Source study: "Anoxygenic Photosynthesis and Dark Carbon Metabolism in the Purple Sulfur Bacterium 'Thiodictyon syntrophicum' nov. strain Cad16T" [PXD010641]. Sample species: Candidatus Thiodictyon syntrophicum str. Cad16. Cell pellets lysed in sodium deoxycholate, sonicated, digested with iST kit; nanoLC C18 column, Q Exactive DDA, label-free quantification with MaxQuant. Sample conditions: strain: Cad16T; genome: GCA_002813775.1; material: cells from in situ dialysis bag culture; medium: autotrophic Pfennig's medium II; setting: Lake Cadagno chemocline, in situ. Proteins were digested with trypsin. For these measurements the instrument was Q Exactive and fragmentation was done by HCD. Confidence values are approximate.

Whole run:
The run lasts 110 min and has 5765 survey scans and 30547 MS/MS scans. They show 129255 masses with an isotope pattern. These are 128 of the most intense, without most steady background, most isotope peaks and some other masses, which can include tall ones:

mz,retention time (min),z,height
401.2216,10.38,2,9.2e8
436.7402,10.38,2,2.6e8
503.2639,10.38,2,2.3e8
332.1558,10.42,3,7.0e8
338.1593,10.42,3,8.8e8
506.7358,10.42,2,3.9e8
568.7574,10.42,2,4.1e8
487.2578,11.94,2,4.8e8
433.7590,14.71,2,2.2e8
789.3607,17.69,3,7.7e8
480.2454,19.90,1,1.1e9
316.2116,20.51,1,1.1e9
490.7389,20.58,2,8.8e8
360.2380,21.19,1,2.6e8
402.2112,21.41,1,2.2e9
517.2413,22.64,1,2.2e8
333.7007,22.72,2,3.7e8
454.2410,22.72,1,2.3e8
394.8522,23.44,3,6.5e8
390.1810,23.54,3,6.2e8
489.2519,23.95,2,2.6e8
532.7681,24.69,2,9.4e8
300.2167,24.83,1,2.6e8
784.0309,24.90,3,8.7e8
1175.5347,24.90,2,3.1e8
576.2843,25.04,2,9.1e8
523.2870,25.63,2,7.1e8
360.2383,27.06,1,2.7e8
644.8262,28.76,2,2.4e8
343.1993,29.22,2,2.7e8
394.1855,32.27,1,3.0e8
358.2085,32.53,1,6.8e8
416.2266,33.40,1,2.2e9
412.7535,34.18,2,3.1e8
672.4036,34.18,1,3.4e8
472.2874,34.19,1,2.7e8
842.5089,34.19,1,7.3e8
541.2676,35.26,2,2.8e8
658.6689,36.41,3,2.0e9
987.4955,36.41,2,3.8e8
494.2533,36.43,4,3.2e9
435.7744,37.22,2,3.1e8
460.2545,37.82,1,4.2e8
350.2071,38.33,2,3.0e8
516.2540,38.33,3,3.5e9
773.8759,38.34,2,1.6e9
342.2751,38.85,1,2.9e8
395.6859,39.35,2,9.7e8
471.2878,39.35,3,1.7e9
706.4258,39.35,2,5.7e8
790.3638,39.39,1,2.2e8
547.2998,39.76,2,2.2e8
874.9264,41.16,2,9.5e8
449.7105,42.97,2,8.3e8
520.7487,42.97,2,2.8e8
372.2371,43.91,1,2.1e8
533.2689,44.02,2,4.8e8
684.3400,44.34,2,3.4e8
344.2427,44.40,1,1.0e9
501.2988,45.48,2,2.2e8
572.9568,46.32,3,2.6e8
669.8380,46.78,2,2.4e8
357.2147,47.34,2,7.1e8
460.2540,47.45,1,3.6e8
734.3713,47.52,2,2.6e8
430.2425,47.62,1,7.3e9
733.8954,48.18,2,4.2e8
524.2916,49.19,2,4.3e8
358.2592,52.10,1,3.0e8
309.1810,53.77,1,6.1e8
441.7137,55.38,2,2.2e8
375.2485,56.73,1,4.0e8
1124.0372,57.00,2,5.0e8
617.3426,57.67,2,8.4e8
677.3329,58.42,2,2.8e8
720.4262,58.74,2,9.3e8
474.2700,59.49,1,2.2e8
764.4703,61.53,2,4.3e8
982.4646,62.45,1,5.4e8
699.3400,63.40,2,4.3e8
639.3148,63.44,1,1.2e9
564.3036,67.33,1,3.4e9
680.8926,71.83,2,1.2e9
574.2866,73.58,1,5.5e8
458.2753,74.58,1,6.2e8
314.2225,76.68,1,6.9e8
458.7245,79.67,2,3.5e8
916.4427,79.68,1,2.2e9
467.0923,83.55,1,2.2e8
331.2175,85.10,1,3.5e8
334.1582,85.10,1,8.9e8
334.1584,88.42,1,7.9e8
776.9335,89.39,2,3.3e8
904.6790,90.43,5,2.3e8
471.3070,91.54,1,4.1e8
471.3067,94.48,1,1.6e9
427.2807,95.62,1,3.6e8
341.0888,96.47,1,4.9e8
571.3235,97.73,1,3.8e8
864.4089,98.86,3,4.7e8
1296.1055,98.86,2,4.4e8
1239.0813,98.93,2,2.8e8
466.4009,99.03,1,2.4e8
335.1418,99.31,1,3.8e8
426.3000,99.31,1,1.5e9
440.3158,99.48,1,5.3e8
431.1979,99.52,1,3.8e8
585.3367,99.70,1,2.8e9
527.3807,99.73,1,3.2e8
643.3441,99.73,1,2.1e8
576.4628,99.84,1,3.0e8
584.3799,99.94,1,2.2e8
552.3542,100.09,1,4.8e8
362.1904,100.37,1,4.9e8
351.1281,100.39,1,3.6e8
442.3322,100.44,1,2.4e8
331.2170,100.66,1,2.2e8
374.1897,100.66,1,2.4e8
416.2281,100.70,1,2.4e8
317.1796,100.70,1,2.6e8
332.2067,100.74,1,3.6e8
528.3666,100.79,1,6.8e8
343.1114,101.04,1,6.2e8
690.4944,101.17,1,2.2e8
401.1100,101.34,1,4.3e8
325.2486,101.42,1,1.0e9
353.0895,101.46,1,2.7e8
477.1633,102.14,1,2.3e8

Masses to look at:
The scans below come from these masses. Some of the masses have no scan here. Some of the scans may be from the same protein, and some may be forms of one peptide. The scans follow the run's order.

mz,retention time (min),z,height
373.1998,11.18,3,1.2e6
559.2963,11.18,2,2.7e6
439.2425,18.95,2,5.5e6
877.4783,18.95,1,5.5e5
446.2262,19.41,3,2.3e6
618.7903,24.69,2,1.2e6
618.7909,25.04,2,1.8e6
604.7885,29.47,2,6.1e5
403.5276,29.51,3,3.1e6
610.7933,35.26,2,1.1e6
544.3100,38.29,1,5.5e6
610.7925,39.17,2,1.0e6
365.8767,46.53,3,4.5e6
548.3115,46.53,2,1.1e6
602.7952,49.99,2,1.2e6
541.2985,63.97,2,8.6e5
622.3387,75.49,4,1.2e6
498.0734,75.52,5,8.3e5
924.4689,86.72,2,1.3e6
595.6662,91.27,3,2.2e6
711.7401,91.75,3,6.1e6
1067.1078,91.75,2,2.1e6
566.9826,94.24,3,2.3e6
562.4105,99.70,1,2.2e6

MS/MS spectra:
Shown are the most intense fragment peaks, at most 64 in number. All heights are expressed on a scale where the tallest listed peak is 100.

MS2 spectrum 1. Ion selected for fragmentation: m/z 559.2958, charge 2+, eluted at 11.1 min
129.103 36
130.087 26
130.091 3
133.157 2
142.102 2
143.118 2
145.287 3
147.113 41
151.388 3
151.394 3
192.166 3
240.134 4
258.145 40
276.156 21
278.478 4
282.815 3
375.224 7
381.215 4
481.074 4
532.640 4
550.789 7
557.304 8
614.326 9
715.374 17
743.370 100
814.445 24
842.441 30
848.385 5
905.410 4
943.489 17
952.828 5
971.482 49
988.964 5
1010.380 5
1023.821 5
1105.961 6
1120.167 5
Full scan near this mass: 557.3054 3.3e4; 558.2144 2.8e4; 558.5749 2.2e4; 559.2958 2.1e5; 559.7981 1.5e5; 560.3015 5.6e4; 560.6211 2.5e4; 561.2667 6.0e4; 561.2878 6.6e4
Suggested sequence: REGTLGEVEK
ID confidence: confident, 99%
Protein: AAA family ATPase (THSYN_11765, A0A2K8U7N7, Candidatus Thiodictyon)
Ions assigned:
- 743.37: b7
- 971.48: b9
- 147.11: y1
- 258.15: y2-H2O
- 129.10: y1-H2O
- 842.44: b8
- 130.09: y1-NH3
- 814.45: a8
- 276.16: y2
- 715.37: a7
- 943.49: a9
- 614.33: b6
- 557.30: b5
- 375.22: y3
- 550.79: precursor-NH3^2+

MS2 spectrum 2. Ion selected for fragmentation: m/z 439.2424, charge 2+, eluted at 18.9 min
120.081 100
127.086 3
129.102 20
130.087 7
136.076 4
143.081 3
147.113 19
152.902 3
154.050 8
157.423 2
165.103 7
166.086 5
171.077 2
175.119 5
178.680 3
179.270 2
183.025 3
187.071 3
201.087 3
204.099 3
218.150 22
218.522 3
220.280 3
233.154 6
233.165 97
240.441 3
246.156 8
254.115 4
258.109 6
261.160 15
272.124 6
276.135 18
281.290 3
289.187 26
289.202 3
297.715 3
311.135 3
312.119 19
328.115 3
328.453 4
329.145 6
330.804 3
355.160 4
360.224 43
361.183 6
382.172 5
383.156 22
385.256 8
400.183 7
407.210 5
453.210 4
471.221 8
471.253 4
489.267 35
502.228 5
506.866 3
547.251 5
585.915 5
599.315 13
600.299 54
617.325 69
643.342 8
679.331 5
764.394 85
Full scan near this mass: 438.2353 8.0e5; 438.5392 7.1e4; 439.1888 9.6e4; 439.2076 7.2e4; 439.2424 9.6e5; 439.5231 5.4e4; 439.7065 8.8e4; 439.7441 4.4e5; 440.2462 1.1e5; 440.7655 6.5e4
Suggested sequence: IFQEAAAK
ID confidence: confident, 99%
Protein: AAA family ATPase (THSYN_11765, A0A2K8U7N7, Candidatus Thiodictyon)
Ions assigned:
- 120.08: imm(F)
- 233.17: a2
- 764.39: y7
- 617.33: y6
- 600.30: y6-NH3
- 360.22: y4
- 489.27: y5
- 289.19: y3
- 218.15: y2
- 129.10: y1-H2O
- 147.11: y1
- 276.14: int(FQ)
- 261.16: b2
- 599.32: y6-H2O
- 400.18: int(QEAA)
- 130.09: y1-NH3
- 329.15: int(QEA)
- 272.12: int(EAA)
- 258.11: int(QE)
- 471.25: y5-H2O
- 254.12: int(EAA-H2O)
- 311.14: int(QEA-H2O)
- 143.08: int(AA)
- 201.09: int(EA)

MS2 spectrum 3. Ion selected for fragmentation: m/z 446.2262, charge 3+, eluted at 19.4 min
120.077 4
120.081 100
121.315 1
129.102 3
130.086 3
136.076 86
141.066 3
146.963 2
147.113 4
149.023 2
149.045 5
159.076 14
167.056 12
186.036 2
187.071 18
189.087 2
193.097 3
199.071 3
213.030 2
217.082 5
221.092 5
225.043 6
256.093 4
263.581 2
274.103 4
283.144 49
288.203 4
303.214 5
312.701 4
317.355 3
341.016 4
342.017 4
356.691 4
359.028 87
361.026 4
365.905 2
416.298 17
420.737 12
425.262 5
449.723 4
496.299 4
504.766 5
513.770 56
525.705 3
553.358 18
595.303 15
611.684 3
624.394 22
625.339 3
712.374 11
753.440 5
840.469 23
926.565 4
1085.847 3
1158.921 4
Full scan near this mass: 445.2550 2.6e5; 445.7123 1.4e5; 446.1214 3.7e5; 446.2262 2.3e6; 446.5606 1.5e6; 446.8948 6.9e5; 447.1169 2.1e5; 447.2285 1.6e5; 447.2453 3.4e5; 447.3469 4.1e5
Suggested sequence: FYGESEAHLRK
ID confidence: confident, 99%
Protein: AAA family ATPase (THSYN_11765, A0A2K8U7N7, Candidatus Thiodictyon)
Ions assigned:
- 120.08: imm(F)
- 136.08: imm(Y)
- 513.77: y9^2+
- 283.14: a2
- 840.47: y7
- 624.39: y5
- 187.07: int(GE)
- 553.36: y4
- 416.30: y3
- 595.30: y10^2+
- 159.08: int(GE-CO)
- 420.74: y7^2+
- 217.08: int(ES)
- 221.09: int(YG)
- 303.21: y2
- 753.44: y6
- 504.77: y9-H2O^2+
- 274.10: int(GES)
- 147.11: y1
- 312.70: y5^2+
- 256.09: int(GES-H2O)
- 199.07: int(ES-H2O)
- 130.09: y1-NH3
- 129.10: y1-H2O
- 193.10: int(YG-CO)
- 189.09: int(ES-CO)

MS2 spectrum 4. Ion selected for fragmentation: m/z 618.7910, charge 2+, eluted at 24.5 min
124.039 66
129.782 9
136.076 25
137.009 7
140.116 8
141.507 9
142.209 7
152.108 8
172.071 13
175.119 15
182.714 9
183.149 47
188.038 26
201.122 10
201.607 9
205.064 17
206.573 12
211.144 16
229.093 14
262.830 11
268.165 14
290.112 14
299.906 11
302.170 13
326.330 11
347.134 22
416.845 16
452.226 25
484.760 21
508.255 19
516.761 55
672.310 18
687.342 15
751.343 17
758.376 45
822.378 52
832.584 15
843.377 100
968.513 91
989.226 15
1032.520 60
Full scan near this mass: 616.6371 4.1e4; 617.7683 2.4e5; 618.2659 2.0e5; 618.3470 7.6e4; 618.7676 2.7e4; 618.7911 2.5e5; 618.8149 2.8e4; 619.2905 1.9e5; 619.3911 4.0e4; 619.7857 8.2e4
Suggested sequence: GM[Oxidation]PLAQDVSM[Oxidation]R
ID confidence: confident, 99%
Protein: AAA family ATPase (THSYN_11765, A0A2K8U7N7, Candidatus Thiodictyon)
Ions assigned:
- 968.51: y9-CH4SO
- 1032.52: y9
- 516.76: y9^2+
- 822.38: y7
- 758.38: y7-CH4SO
- 484.76: y9-CH4SO^2+
- 508.26: y4
- 205.06: b2
- 751.34: y6
- 175.12: y1
- 687.34: y6-CH4SO
Probably mixed in: GNGYGNGYGYGR, 2+, precursor 617.77. Ions: b2 172.07, b3 229.09, y4 452.23, y6 672.31, y8 843.38

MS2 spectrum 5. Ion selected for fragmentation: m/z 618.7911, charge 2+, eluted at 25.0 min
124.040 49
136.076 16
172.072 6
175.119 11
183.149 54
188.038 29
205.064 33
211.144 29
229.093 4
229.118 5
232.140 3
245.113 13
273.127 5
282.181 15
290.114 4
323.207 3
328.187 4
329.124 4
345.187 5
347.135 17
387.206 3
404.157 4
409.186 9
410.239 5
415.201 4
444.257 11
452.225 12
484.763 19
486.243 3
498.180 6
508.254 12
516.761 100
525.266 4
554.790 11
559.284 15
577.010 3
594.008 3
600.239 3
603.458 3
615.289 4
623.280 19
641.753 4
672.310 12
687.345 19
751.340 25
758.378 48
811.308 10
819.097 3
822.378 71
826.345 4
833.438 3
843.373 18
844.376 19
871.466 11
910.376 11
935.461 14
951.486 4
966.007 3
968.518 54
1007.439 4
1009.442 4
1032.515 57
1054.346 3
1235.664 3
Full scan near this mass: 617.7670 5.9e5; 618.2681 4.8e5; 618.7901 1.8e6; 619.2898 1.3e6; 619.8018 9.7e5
The same precursor as scan 4. Shared peaks include scan 4's b2, y1, y4, y6, y7, y9 and y9^2+.
Suggested sequence: GM[Oxidation]PLAQDVSM[Oxidation]R
ID confidence: confident, 99%
Protein: AAA family ATPase (THSYN_11765, A0A2K8U7N7, Candidatus Thiodictyon)
Ions assigned:
- 516.76: y9^2+
- 822.38: y7
- 1032.52: y9
- 968.52: y9-CH4SO
- 758.38: y7-CH4SO
- 205.06: b2
- 751.34: y6
- 484.76: y9-CH4SO^2+
- 623.28: y5
- 687.35: y6-CH4SO
- 559.28: y5-CH4SO
- 282.18: int(PLA)
- 935.46: y8
- 508.25: y4
- 444.26: y4-CH4SO
- 175.12: y1
- 871.47: y8-CH4SO
- 409.19: y3
- 410.24: int(PLAQ)
- 345.19: y3-CH4SO
- 525.27: int(PLAQD)
- 415.20: b4
- 387.21: a4
- 486.24: b5
Probably mixed in: GNGYGNGYGYGR, 2+, precursor 617.77. Ions: b2 172.07, b3 229.09, y2 232.14, y4 452.23, y5 615.29, y6 672.31, y8 843.37

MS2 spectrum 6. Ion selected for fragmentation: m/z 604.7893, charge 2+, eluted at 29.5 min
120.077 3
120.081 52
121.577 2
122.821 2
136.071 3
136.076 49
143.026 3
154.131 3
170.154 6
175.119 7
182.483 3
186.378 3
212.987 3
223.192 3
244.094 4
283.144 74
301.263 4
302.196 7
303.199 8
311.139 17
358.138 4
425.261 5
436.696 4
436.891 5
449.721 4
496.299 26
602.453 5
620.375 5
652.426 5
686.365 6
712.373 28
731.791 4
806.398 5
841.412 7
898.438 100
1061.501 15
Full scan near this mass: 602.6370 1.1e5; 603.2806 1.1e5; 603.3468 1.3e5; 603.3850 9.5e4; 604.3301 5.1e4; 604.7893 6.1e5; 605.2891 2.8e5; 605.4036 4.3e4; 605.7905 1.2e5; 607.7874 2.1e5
Against scan 3, this peptide measures about 128.09 Da lighter. Shifted by that mass, divided by the ion's charge: scan 3's y2 to 175.12 (y1 here), y4 to 425.26 (y3 here), y5 to 496.30 (y4 here), y7 to 712.37 (y6 here), y9^2+ to 449.72 (y8^2+ here).
Suggested sequence: FYGESEAHLR
ID confidence: confident, 99%
Protein: AAA family ATPase (THSYN_11765, A0A2K8U7N7, Candidatus Thiodictyon)
Ions assigned:
- 898.44: y8
- 283.14: a2
- 120.08: imm(F)
- 136.08: imm(Y)
- 712.37: y6
- 496.30: y4
- 311.14: b2
- 1061.50: y9
- 841.41: y7
- 175.12: y1
- 425.26: y3
- 449.72: y8^2+

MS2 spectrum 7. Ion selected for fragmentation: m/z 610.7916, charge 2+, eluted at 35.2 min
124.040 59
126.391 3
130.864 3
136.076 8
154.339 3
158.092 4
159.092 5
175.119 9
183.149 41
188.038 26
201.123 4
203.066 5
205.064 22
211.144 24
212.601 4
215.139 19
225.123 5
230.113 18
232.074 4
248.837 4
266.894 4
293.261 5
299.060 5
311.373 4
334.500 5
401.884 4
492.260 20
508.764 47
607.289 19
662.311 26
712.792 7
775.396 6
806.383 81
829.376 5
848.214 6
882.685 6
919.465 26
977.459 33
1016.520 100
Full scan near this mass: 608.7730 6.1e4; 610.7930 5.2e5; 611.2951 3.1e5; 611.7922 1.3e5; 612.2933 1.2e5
Against scan 4, this peptide measures about 16.00 Da lighter. Recurring here: that scan's b2 and y1. Moved by the same mass, divided by the ion's charge: scan 4's y4 to 492.26, y7 to 806.38, y9 to 1016.52, y9^2+ to 508.76.
Suggested sequence: GM[Oxidation]PLAQDVSMR
ID confidence: confident, 99%
Protein: AAA family ATPase (THSYN_11765, A0A2K8U7N7, Candidatus Thiodictyon)
Ions assigned:
- 1016.52: y9
- 806.38: y7
- 508.76: y9^2+
- 183.15: int(PL-CO)
- 919.47: y8
- 211.14: int(PL)
- 205.06: b2
- 492.26: y4
- 607.29: y5
- 175.12: y1
- 158.09: y1-NH3

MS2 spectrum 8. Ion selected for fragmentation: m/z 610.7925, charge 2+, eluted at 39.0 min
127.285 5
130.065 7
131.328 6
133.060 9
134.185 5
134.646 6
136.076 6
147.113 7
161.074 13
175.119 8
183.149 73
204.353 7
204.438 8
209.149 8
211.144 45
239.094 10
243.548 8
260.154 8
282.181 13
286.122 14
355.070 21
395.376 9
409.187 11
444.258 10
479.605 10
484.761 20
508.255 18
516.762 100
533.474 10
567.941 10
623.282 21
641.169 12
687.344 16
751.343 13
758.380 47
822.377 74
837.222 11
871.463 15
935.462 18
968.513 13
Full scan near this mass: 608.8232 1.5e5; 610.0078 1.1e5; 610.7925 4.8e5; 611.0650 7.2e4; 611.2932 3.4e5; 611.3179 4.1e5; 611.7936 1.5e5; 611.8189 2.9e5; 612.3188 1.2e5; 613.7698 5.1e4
Against scan 4, this peptide measures about 16.00 Da lighter. The peaks in common include scan 4's y1, y4, y6, y7 and y9^2+.
Suggested sequence: GMPLAQDVSM[Oxidation]R
ID confidence: confident, 99%
Protein: AAA family ATPase (THSYN_11765, A0A2K8U7N7, Candidatus Thiodictyon)
Ions assigned:
- 516.76: y9^2+
- 822.38: y7
- 758.38: y7-CH4SO
- 623.28: y5
- 484.76: y9-CH4SO^2+
- 935.46: y8
- 508.26: y4
- 687.34: y6-CH4SO
- 871.46: y8-CH4SO
- 286.12: b3
- 161.07: a2
- 968.51: y9-CH4SO
- 282.18: int(PLA)
- 751.34: y6
- 409.19: y3
- 444.26: y4-CH4SO
- 175.12: y1

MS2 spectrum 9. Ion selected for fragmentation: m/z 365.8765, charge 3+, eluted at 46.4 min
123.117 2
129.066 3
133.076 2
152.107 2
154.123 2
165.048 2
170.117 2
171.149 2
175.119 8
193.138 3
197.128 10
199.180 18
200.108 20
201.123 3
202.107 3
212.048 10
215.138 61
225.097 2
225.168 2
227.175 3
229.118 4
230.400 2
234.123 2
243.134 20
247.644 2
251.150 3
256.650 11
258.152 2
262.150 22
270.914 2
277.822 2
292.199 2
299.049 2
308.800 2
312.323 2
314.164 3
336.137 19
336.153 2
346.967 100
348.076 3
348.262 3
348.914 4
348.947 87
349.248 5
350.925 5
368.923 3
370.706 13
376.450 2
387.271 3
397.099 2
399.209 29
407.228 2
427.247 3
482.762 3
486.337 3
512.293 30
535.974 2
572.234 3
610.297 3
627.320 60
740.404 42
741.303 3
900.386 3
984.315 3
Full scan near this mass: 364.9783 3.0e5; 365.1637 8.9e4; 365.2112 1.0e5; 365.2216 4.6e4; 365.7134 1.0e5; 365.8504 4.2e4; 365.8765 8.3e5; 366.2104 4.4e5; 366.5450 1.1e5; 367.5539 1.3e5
Suggested sequence: LEILDIHSR
ID confidence: confident, 99%
Protein: AAA family ATPase (THSYN_11765, A0A2K8U7N7, Candidatus Thiodictyon)
Ions assigned:
- 215.14: a2
- 627.32: y5
- 740.40: y6
- 512.29: y4
- 399.21: y3
- 262.15: y2
- 200.11: y3^2+
- 243.13: b2
- 199.18: int(IL-CO)
- 370.71: y6^2+
- 256.65: y4^2+
- 175.12: y1
- 229.12: int(LD)
- 227.18: int(IL)
- 427.25: y7^2+
- 610.30: y5-NH3
- 201.12: int(LD-CO)
- 314.16: y5^2+
- 251.15: int(IH)
- 482.76: y8-H2O^2+
- 247.64: y4-H2O^2+
- 225.10: int(HS)

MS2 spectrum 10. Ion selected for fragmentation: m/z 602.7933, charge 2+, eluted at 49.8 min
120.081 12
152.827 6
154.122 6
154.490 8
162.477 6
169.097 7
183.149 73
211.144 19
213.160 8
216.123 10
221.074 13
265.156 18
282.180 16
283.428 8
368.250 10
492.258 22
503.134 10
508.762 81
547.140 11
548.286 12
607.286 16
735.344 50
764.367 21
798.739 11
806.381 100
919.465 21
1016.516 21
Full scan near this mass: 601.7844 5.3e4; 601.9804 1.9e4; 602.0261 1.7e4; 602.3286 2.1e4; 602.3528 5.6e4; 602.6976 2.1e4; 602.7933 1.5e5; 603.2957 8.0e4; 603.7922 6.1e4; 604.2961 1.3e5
Relative to scan 7, this peptide measures about 16.00 Da lighter. Shared peaks include scan 7's y4, y5, y7, y8, y9 and y9^2+.
Suggested sequence: GMPLAQDVSMR
ID confidence: confident, 99%
Protein: AAA family ATPase (THSYN_11765, A0A2K8U7N7, Candidatus Thiodictyon)
Ions assigned:
- 806.38: y7
- 508.76: y9^2+
- 183.15: int(PL-CO)
- 735.34: y6
- 492.26: y4
- 1016.52: y9
- 919.47: y8
- 211.14: int(PL)
- 282.18: int(PLA)
- 607.29: y5

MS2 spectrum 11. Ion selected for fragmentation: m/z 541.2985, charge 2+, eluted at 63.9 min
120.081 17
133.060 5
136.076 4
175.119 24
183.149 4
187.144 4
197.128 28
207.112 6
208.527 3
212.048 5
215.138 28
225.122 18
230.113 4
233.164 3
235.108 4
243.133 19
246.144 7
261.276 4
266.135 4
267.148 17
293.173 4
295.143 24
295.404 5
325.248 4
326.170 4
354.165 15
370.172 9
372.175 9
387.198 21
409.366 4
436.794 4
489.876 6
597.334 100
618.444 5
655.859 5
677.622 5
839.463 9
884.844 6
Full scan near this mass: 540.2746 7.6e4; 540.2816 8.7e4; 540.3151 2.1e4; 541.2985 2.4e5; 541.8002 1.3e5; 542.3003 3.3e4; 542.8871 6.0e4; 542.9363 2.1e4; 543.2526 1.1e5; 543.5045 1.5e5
Suggested sequence: EIEIPIPDR
ID confidence: confident, 99%
Protein: AAA family ATPase (THSYN_11765, A0A2K8U7N7, Candidatus Thiodictyon)
Ions assigned:
- 597.33: y5
- 215.14: a2
- 175.12: y1
- 387.20: y3
- 243.13: b2
- 225.12: b2-H2O
- 354.17: b3-H2O
- 839.46: y7
- 370.17: y3-NH3
- 372.18: b3
- 326.17: int(IPD)

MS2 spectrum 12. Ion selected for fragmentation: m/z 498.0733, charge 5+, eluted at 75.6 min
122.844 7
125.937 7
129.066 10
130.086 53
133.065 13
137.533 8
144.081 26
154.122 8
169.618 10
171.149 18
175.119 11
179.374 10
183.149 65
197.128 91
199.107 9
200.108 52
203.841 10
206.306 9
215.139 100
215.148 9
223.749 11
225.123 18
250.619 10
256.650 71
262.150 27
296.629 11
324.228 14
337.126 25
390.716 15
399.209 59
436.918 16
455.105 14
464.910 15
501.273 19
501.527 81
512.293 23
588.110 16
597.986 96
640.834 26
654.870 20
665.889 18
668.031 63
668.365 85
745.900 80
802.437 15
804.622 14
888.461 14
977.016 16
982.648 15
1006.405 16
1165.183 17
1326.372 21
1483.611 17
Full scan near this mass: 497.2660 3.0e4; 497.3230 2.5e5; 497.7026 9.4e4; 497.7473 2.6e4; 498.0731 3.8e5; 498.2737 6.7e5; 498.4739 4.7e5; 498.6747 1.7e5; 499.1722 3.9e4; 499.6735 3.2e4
Relative to scan 9, this peptide measures about 1390.72 Da heavier. Shared peaks include scan 9's y1, y2, y3, y3^2+, y4 and y4^2+.
Suggested sequence: EIEIPIPDRDGRLEILDIHSR
ID confidence: probable, 90%
Protein: AAA family ATPase (THSYN_11765, A0A2K8U7N7, Candidatus Thiodictyon)
Ions assigned:
- 215.14: a2
- 597.99: y15^3+
- 668.37: y17^3+ isotope
- 256.65: y4^2+
- 668.03: y17^3+
- 399.21: y3
- 200.11: y3^2+
- 262.15: y2
- 512.29: y4
- 654.87: y11^2+
- 225.12: b2-H2O
- 436.92: y11^3+
- 324.23: int(IPI)
- 175.12: y1

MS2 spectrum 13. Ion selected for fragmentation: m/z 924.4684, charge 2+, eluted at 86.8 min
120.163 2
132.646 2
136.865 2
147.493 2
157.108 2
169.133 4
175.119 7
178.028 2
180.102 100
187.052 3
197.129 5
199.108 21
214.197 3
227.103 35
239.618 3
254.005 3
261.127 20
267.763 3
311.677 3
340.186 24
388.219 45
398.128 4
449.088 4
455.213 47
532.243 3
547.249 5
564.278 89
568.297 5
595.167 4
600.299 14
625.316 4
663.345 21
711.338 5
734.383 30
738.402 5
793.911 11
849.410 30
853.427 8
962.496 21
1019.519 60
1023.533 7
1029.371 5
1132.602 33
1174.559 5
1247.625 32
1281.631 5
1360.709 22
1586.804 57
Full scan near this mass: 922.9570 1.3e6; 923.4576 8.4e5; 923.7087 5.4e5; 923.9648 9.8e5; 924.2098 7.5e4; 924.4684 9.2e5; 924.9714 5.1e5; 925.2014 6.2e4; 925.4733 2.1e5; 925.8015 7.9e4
Suggested sequence: LM[Oxidation]PELDLGLDAVPYER isolated at M+1
ID confidence: confident, 99%
Protein: AAA family ATPase (THSYN_11765, A0A2K8U7N7, Candidatus Thiodictyon)
Ions assigned:
- 564.28: y4
- 1019.52: y9
- 1586.80: y14
- 455.21: int(PELD)
- 227.10: int(PE)
- 1132.60: y10
- 1247.63: y11
- 734.38: y6
- 849.41: y7
- 340.19: int(PEL)
- 1360.71: y12
- 663.35: y5
- 199.11: int(PE-CO)
- 962.50: y8
- 261.13: b2
- 793.91: y14^2+
- 175.12: y1
- 197.13: b2-CH4SO
- 547.25: y4-NH3
- 568.30: int(PELDL)
- 625.32: int(PELDLG)
- 157.11: y1-H2O

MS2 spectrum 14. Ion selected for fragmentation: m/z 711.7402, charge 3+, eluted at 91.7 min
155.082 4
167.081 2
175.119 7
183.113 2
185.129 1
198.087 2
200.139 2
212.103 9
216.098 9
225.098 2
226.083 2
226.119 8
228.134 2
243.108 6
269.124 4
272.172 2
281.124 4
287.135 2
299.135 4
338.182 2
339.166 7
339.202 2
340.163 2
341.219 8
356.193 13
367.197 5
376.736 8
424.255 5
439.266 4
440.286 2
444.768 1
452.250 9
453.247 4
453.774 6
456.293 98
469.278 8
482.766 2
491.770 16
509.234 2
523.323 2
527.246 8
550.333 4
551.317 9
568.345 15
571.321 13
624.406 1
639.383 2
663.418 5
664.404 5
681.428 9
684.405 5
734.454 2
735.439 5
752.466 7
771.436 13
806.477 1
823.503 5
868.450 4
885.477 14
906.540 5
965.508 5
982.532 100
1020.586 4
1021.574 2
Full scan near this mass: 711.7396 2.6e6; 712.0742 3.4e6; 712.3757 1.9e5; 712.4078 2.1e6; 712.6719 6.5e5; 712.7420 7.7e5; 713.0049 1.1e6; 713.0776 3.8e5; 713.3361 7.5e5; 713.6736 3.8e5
Suggested sequence: QNLIVIAATNIPNSIDPALR
ID confidence: confident, 99%
Protein: AAA family ATPase (THSYN_11765, A0A2K8U7N7, Candidatus Thiodictyon)
Ions assigned:
- 982.53: y9
- 456.29: y4
- 491.77: y9^2+
- 568.35: b5
- 885.48: y8
- 356.19: b3
- 571.32: y5
- 771.44: y7
- 212.10: int(PN)
- 216.10: int(TN)
- 681.43: b6
- 452.25: b4-NH3
- 551.32: b5-NH3
- 469.28: b4
- 527.25: int(PNSID)
- 341.22: int(NLI)
- 175.12: y1
- 339.17: b3-NH3
- 752.47: b7
- 243.11: b2
- 906.54: b9-H2O
- 823.50: b8
- 664.40: b6-NH3
- 735.44: b7-NH3
- 965.51: y9-NH3
- 684.41: y6
- 663.42: b6-H2O
- 269.12: int(ATN-H2O)
- 1020.59: b10-H2O
- 439.27: y4-NH3
- 868.45: y8-NH3
- 299.14: int(PNS)
- 281.12: int(PNS-H2O)
- 550.33: b5-H2O
- 200.14: int(NL-CO)
- 440.29: int(NLIV)
- 198.09: int(TN-H2O)
- 226.08: b2-NH3
- 225.10: b2-H2O
- 287.14: int(ATN)
- 228.13: int(NL)
- 482.77: y9-H2O^2+
- 338.18: b3-H2O
- 1021.57: b10-NH3
- 734.45: b7-H2O
- 806.48: b8-NH3
- 185.13: int(IA)

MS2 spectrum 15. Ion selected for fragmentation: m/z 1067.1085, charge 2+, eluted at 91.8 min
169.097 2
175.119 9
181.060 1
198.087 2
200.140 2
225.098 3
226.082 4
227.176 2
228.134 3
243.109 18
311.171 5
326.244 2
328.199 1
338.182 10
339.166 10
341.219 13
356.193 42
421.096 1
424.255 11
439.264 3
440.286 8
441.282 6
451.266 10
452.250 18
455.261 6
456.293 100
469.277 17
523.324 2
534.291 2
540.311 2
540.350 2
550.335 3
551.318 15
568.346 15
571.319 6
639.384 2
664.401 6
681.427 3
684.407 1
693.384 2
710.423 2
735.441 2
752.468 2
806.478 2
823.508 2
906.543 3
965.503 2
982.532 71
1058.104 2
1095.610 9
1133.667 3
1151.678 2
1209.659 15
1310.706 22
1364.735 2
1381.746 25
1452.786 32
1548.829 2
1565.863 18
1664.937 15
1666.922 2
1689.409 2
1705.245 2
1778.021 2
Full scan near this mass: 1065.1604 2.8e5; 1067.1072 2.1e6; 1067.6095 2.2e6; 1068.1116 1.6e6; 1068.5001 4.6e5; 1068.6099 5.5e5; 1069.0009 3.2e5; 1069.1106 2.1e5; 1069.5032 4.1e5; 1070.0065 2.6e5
Same neutral mass as scan 14, in a different charge state and at about the same time. Recurring here: scan 14's b6, b7, b8, y1, y4, y5, y6 and y9.
Suggested sequence: QNLIVIAATNIPNSIDPALR
ID confidence: confident, 99%
Protein: AAA family ATPase (THSYN_11765, A0A2K8U7N7, Candidatus Thiodictyon)
Ions assigned:
- 456.29: y4
- 982.53: y9
- 356.19: b3
- 1452.79: y14
- 1381.75: y13
- 1310.71: y12
- 243.11: b2
- 452.25: b4-NH3
- 1565.86: y15
- 469.28: b4
- 1209.66: y11
- 1664.94: y16
- 551.32: b5-NH3
- 568.35: b5
- 341.22: int(NLI)
- 451.27: b4-H2O
- 338.18: b3-H2O
- 339.17: b3-NH3
- 1095.61: y10
- 175.12: y1
- 440.29: int(NLIV)
- 664.40: b6-NH3
- 571.32: y5
- 441.28: a4
- 226.08: b2-NH3
- 906.54: b9-H2O
- 228.13: int(NL)
- 225.10: b2-H2O
- 550.34: b5-H2O
- 1133.67: b11-H2O
- 439.26: y4-NH3
- 681.43: b6
- 1778.02: y17
- 540.35: a5
- 1151.68: b11
- 965.50: y9-NH3
- 1548.83: y15-NH3
- 200.14: int(NL-CO)
- 326.24: int(LIV)
- 823.51: b8
- 735.44: b7-NH3
- 1058.10: precursor-H2O^2+
- 806.48: b8-NH3
- 752.47: b7
- 169.10: int(PA)
- 227.18: int(LI)
- 684.41: y6
- 328.20: a3

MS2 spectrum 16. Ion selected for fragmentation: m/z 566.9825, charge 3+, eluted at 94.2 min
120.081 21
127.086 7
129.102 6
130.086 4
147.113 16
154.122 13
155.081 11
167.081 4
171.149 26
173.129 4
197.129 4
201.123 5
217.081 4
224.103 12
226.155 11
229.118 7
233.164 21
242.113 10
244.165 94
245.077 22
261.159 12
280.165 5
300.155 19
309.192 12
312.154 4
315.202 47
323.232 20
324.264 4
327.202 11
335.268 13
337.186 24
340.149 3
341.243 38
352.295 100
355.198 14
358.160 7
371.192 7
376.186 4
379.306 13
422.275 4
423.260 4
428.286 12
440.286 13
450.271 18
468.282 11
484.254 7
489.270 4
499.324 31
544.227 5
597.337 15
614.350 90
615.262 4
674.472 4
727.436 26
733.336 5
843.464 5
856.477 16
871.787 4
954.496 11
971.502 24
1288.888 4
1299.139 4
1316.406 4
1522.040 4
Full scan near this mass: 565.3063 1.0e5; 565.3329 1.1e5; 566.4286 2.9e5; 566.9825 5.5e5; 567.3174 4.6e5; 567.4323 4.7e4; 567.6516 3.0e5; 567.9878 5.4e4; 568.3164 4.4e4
Suggested sequence: GPSIIFLDEIDAIAPK
ID confidence: confident, 99%
Protein: AAA family ATPase (THSYN_11765, A0A2K8U7N7, Candidatus Thiodictyon)
Ions assigned:
- 244.17: y2
- 614.35: y6
- 315.20: y3
- 499.32: y5
- 727.44: y7
- 971.50: y9
- 337.19: b4-H2O
- 245.08: int(DE)
- 120.08: imm(F)
- 233.16: int(IF-CO)
- 300.16: int(IDA)
- 450.27: b5-H2O
- 147.11: y1
- 856.48: y8
- 597.34: b6-H2O
- 355.20: b4
- 440.29: a5
- 224.10: b3-H2O
- 428.29: y4
- 261.16: int(IF)
- 327.20: a4
- 226.16: y2-H2O
- 468.28: b5
- 954.50: b9-H2O
- 155.08: b2
- 242.11: b3
- 229.12: int(LD)
- 358.16: int(LDE)
- 127.09: a2
- 371.19: int(DAIA)
- 129.10: y1-H2O
- 843.46: b8
- 201.12: int(SI)
- 130.09: y1-NH3
- 173.13: int(SI-CO)
- 217.08: int(DE-CO)
- 376.19: int(FLD)
- 489.27: int(IFLD)
- 340.15: int(LDE-H2O)

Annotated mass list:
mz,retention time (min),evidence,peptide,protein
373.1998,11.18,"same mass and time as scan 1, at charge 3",REGTLGEVEK,AAA family ATPase (A0A2K8U7N7)
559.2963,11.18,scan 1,REGTLGEVEK,AAA family ATPase (A0A2K8U7N7)
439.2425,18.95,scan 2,IFQEAAAK,AAA family ATPase (A0A2K8U7N7)
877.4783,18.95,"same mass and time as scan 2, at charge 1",IFQEAAAK,AAA family ATPase (A0A2K8U7N7)
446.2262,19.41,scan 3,FYGESEAHLRK,AAA family ATPase (A0A2K8U7N7)
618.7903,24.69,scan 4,GM[Oxidation]PLAQDVSM[Oxidation]R,AAA family ATPase (A0A2K8U7N7)
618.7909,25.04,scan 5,GM[Oxidation]PLAQDVSM[Oxidation]R,AAA family ATPase (A0A2K8U7N7)
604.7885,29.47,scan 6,FYGESEAHLR,AAA family ATPase (A0A2K8U7N7)
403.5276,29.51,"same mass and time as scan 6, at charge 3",FYGESEAHLR,AAA family ATPase (A0A2K8U7N7)
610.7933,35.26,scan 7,GM[Oxidation]PLAQDVSMR,AAA family ATPase (A0A2K8U7N7)
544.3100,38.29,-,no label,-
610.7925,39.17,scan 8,GMPLAQDVSM[Oxidation]R,AAA family ATPase (A0A2K8U7N7)
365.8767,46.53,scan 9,LEILDIHSR,AAA family ATPase (A0A2K8U7N7)
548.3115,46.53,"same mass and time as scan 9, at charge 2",LEILDIHSR,AAA family ATPase (A0A2K8U7N7)
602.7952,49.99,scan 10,GMPLAQDVSMR,AAA family ATPase (A0A2K8U7N7)
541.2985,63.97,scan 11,EIEIPIPDR,AAA family ATPase (A0A2K8U7N7)
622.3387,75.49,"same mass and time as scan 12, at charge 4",EIEIPIPDRDGRLEILDIHSR,AAA family ATPase (A0A2K8U7N7)
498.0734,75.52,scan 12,EIEIPIPDRDGRLEILDIHSR,AAA family ATPase (A0A2K8U7N7)
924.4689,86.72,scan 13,LM[Oxidation]PELDLGLDAVPYER isolated at M+1,AAA family ATPase (A0A2K8U7N7)
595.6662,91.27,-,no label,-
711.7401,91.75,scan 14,QNLIVIAATNIPNSIDPALR,AAA family ATPase (A0A2K8U7N7)
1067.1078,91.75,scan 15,QNLIVIAATNIPNSIDPALR,AAA family ATPase (A0A2K8U7N7)
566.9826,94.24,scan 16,GPSIIFLDEIDAIAPK,AAA family ATPase (A0A2K8U7N7)
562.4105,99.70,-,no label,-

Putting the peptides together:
- Scans 1, 2, 3, 4, 5, 6, 7, 8, 9, 10, 11, 12, 13, 14, 15 and 16: 11 peptides of AAA family ATPase (THSYN_11765, A0A2K8U7N7, Candidatus Thiodictyon). These scans cover residues 258-302, 319-338, 346-377 and 406-421 of its 713 residues.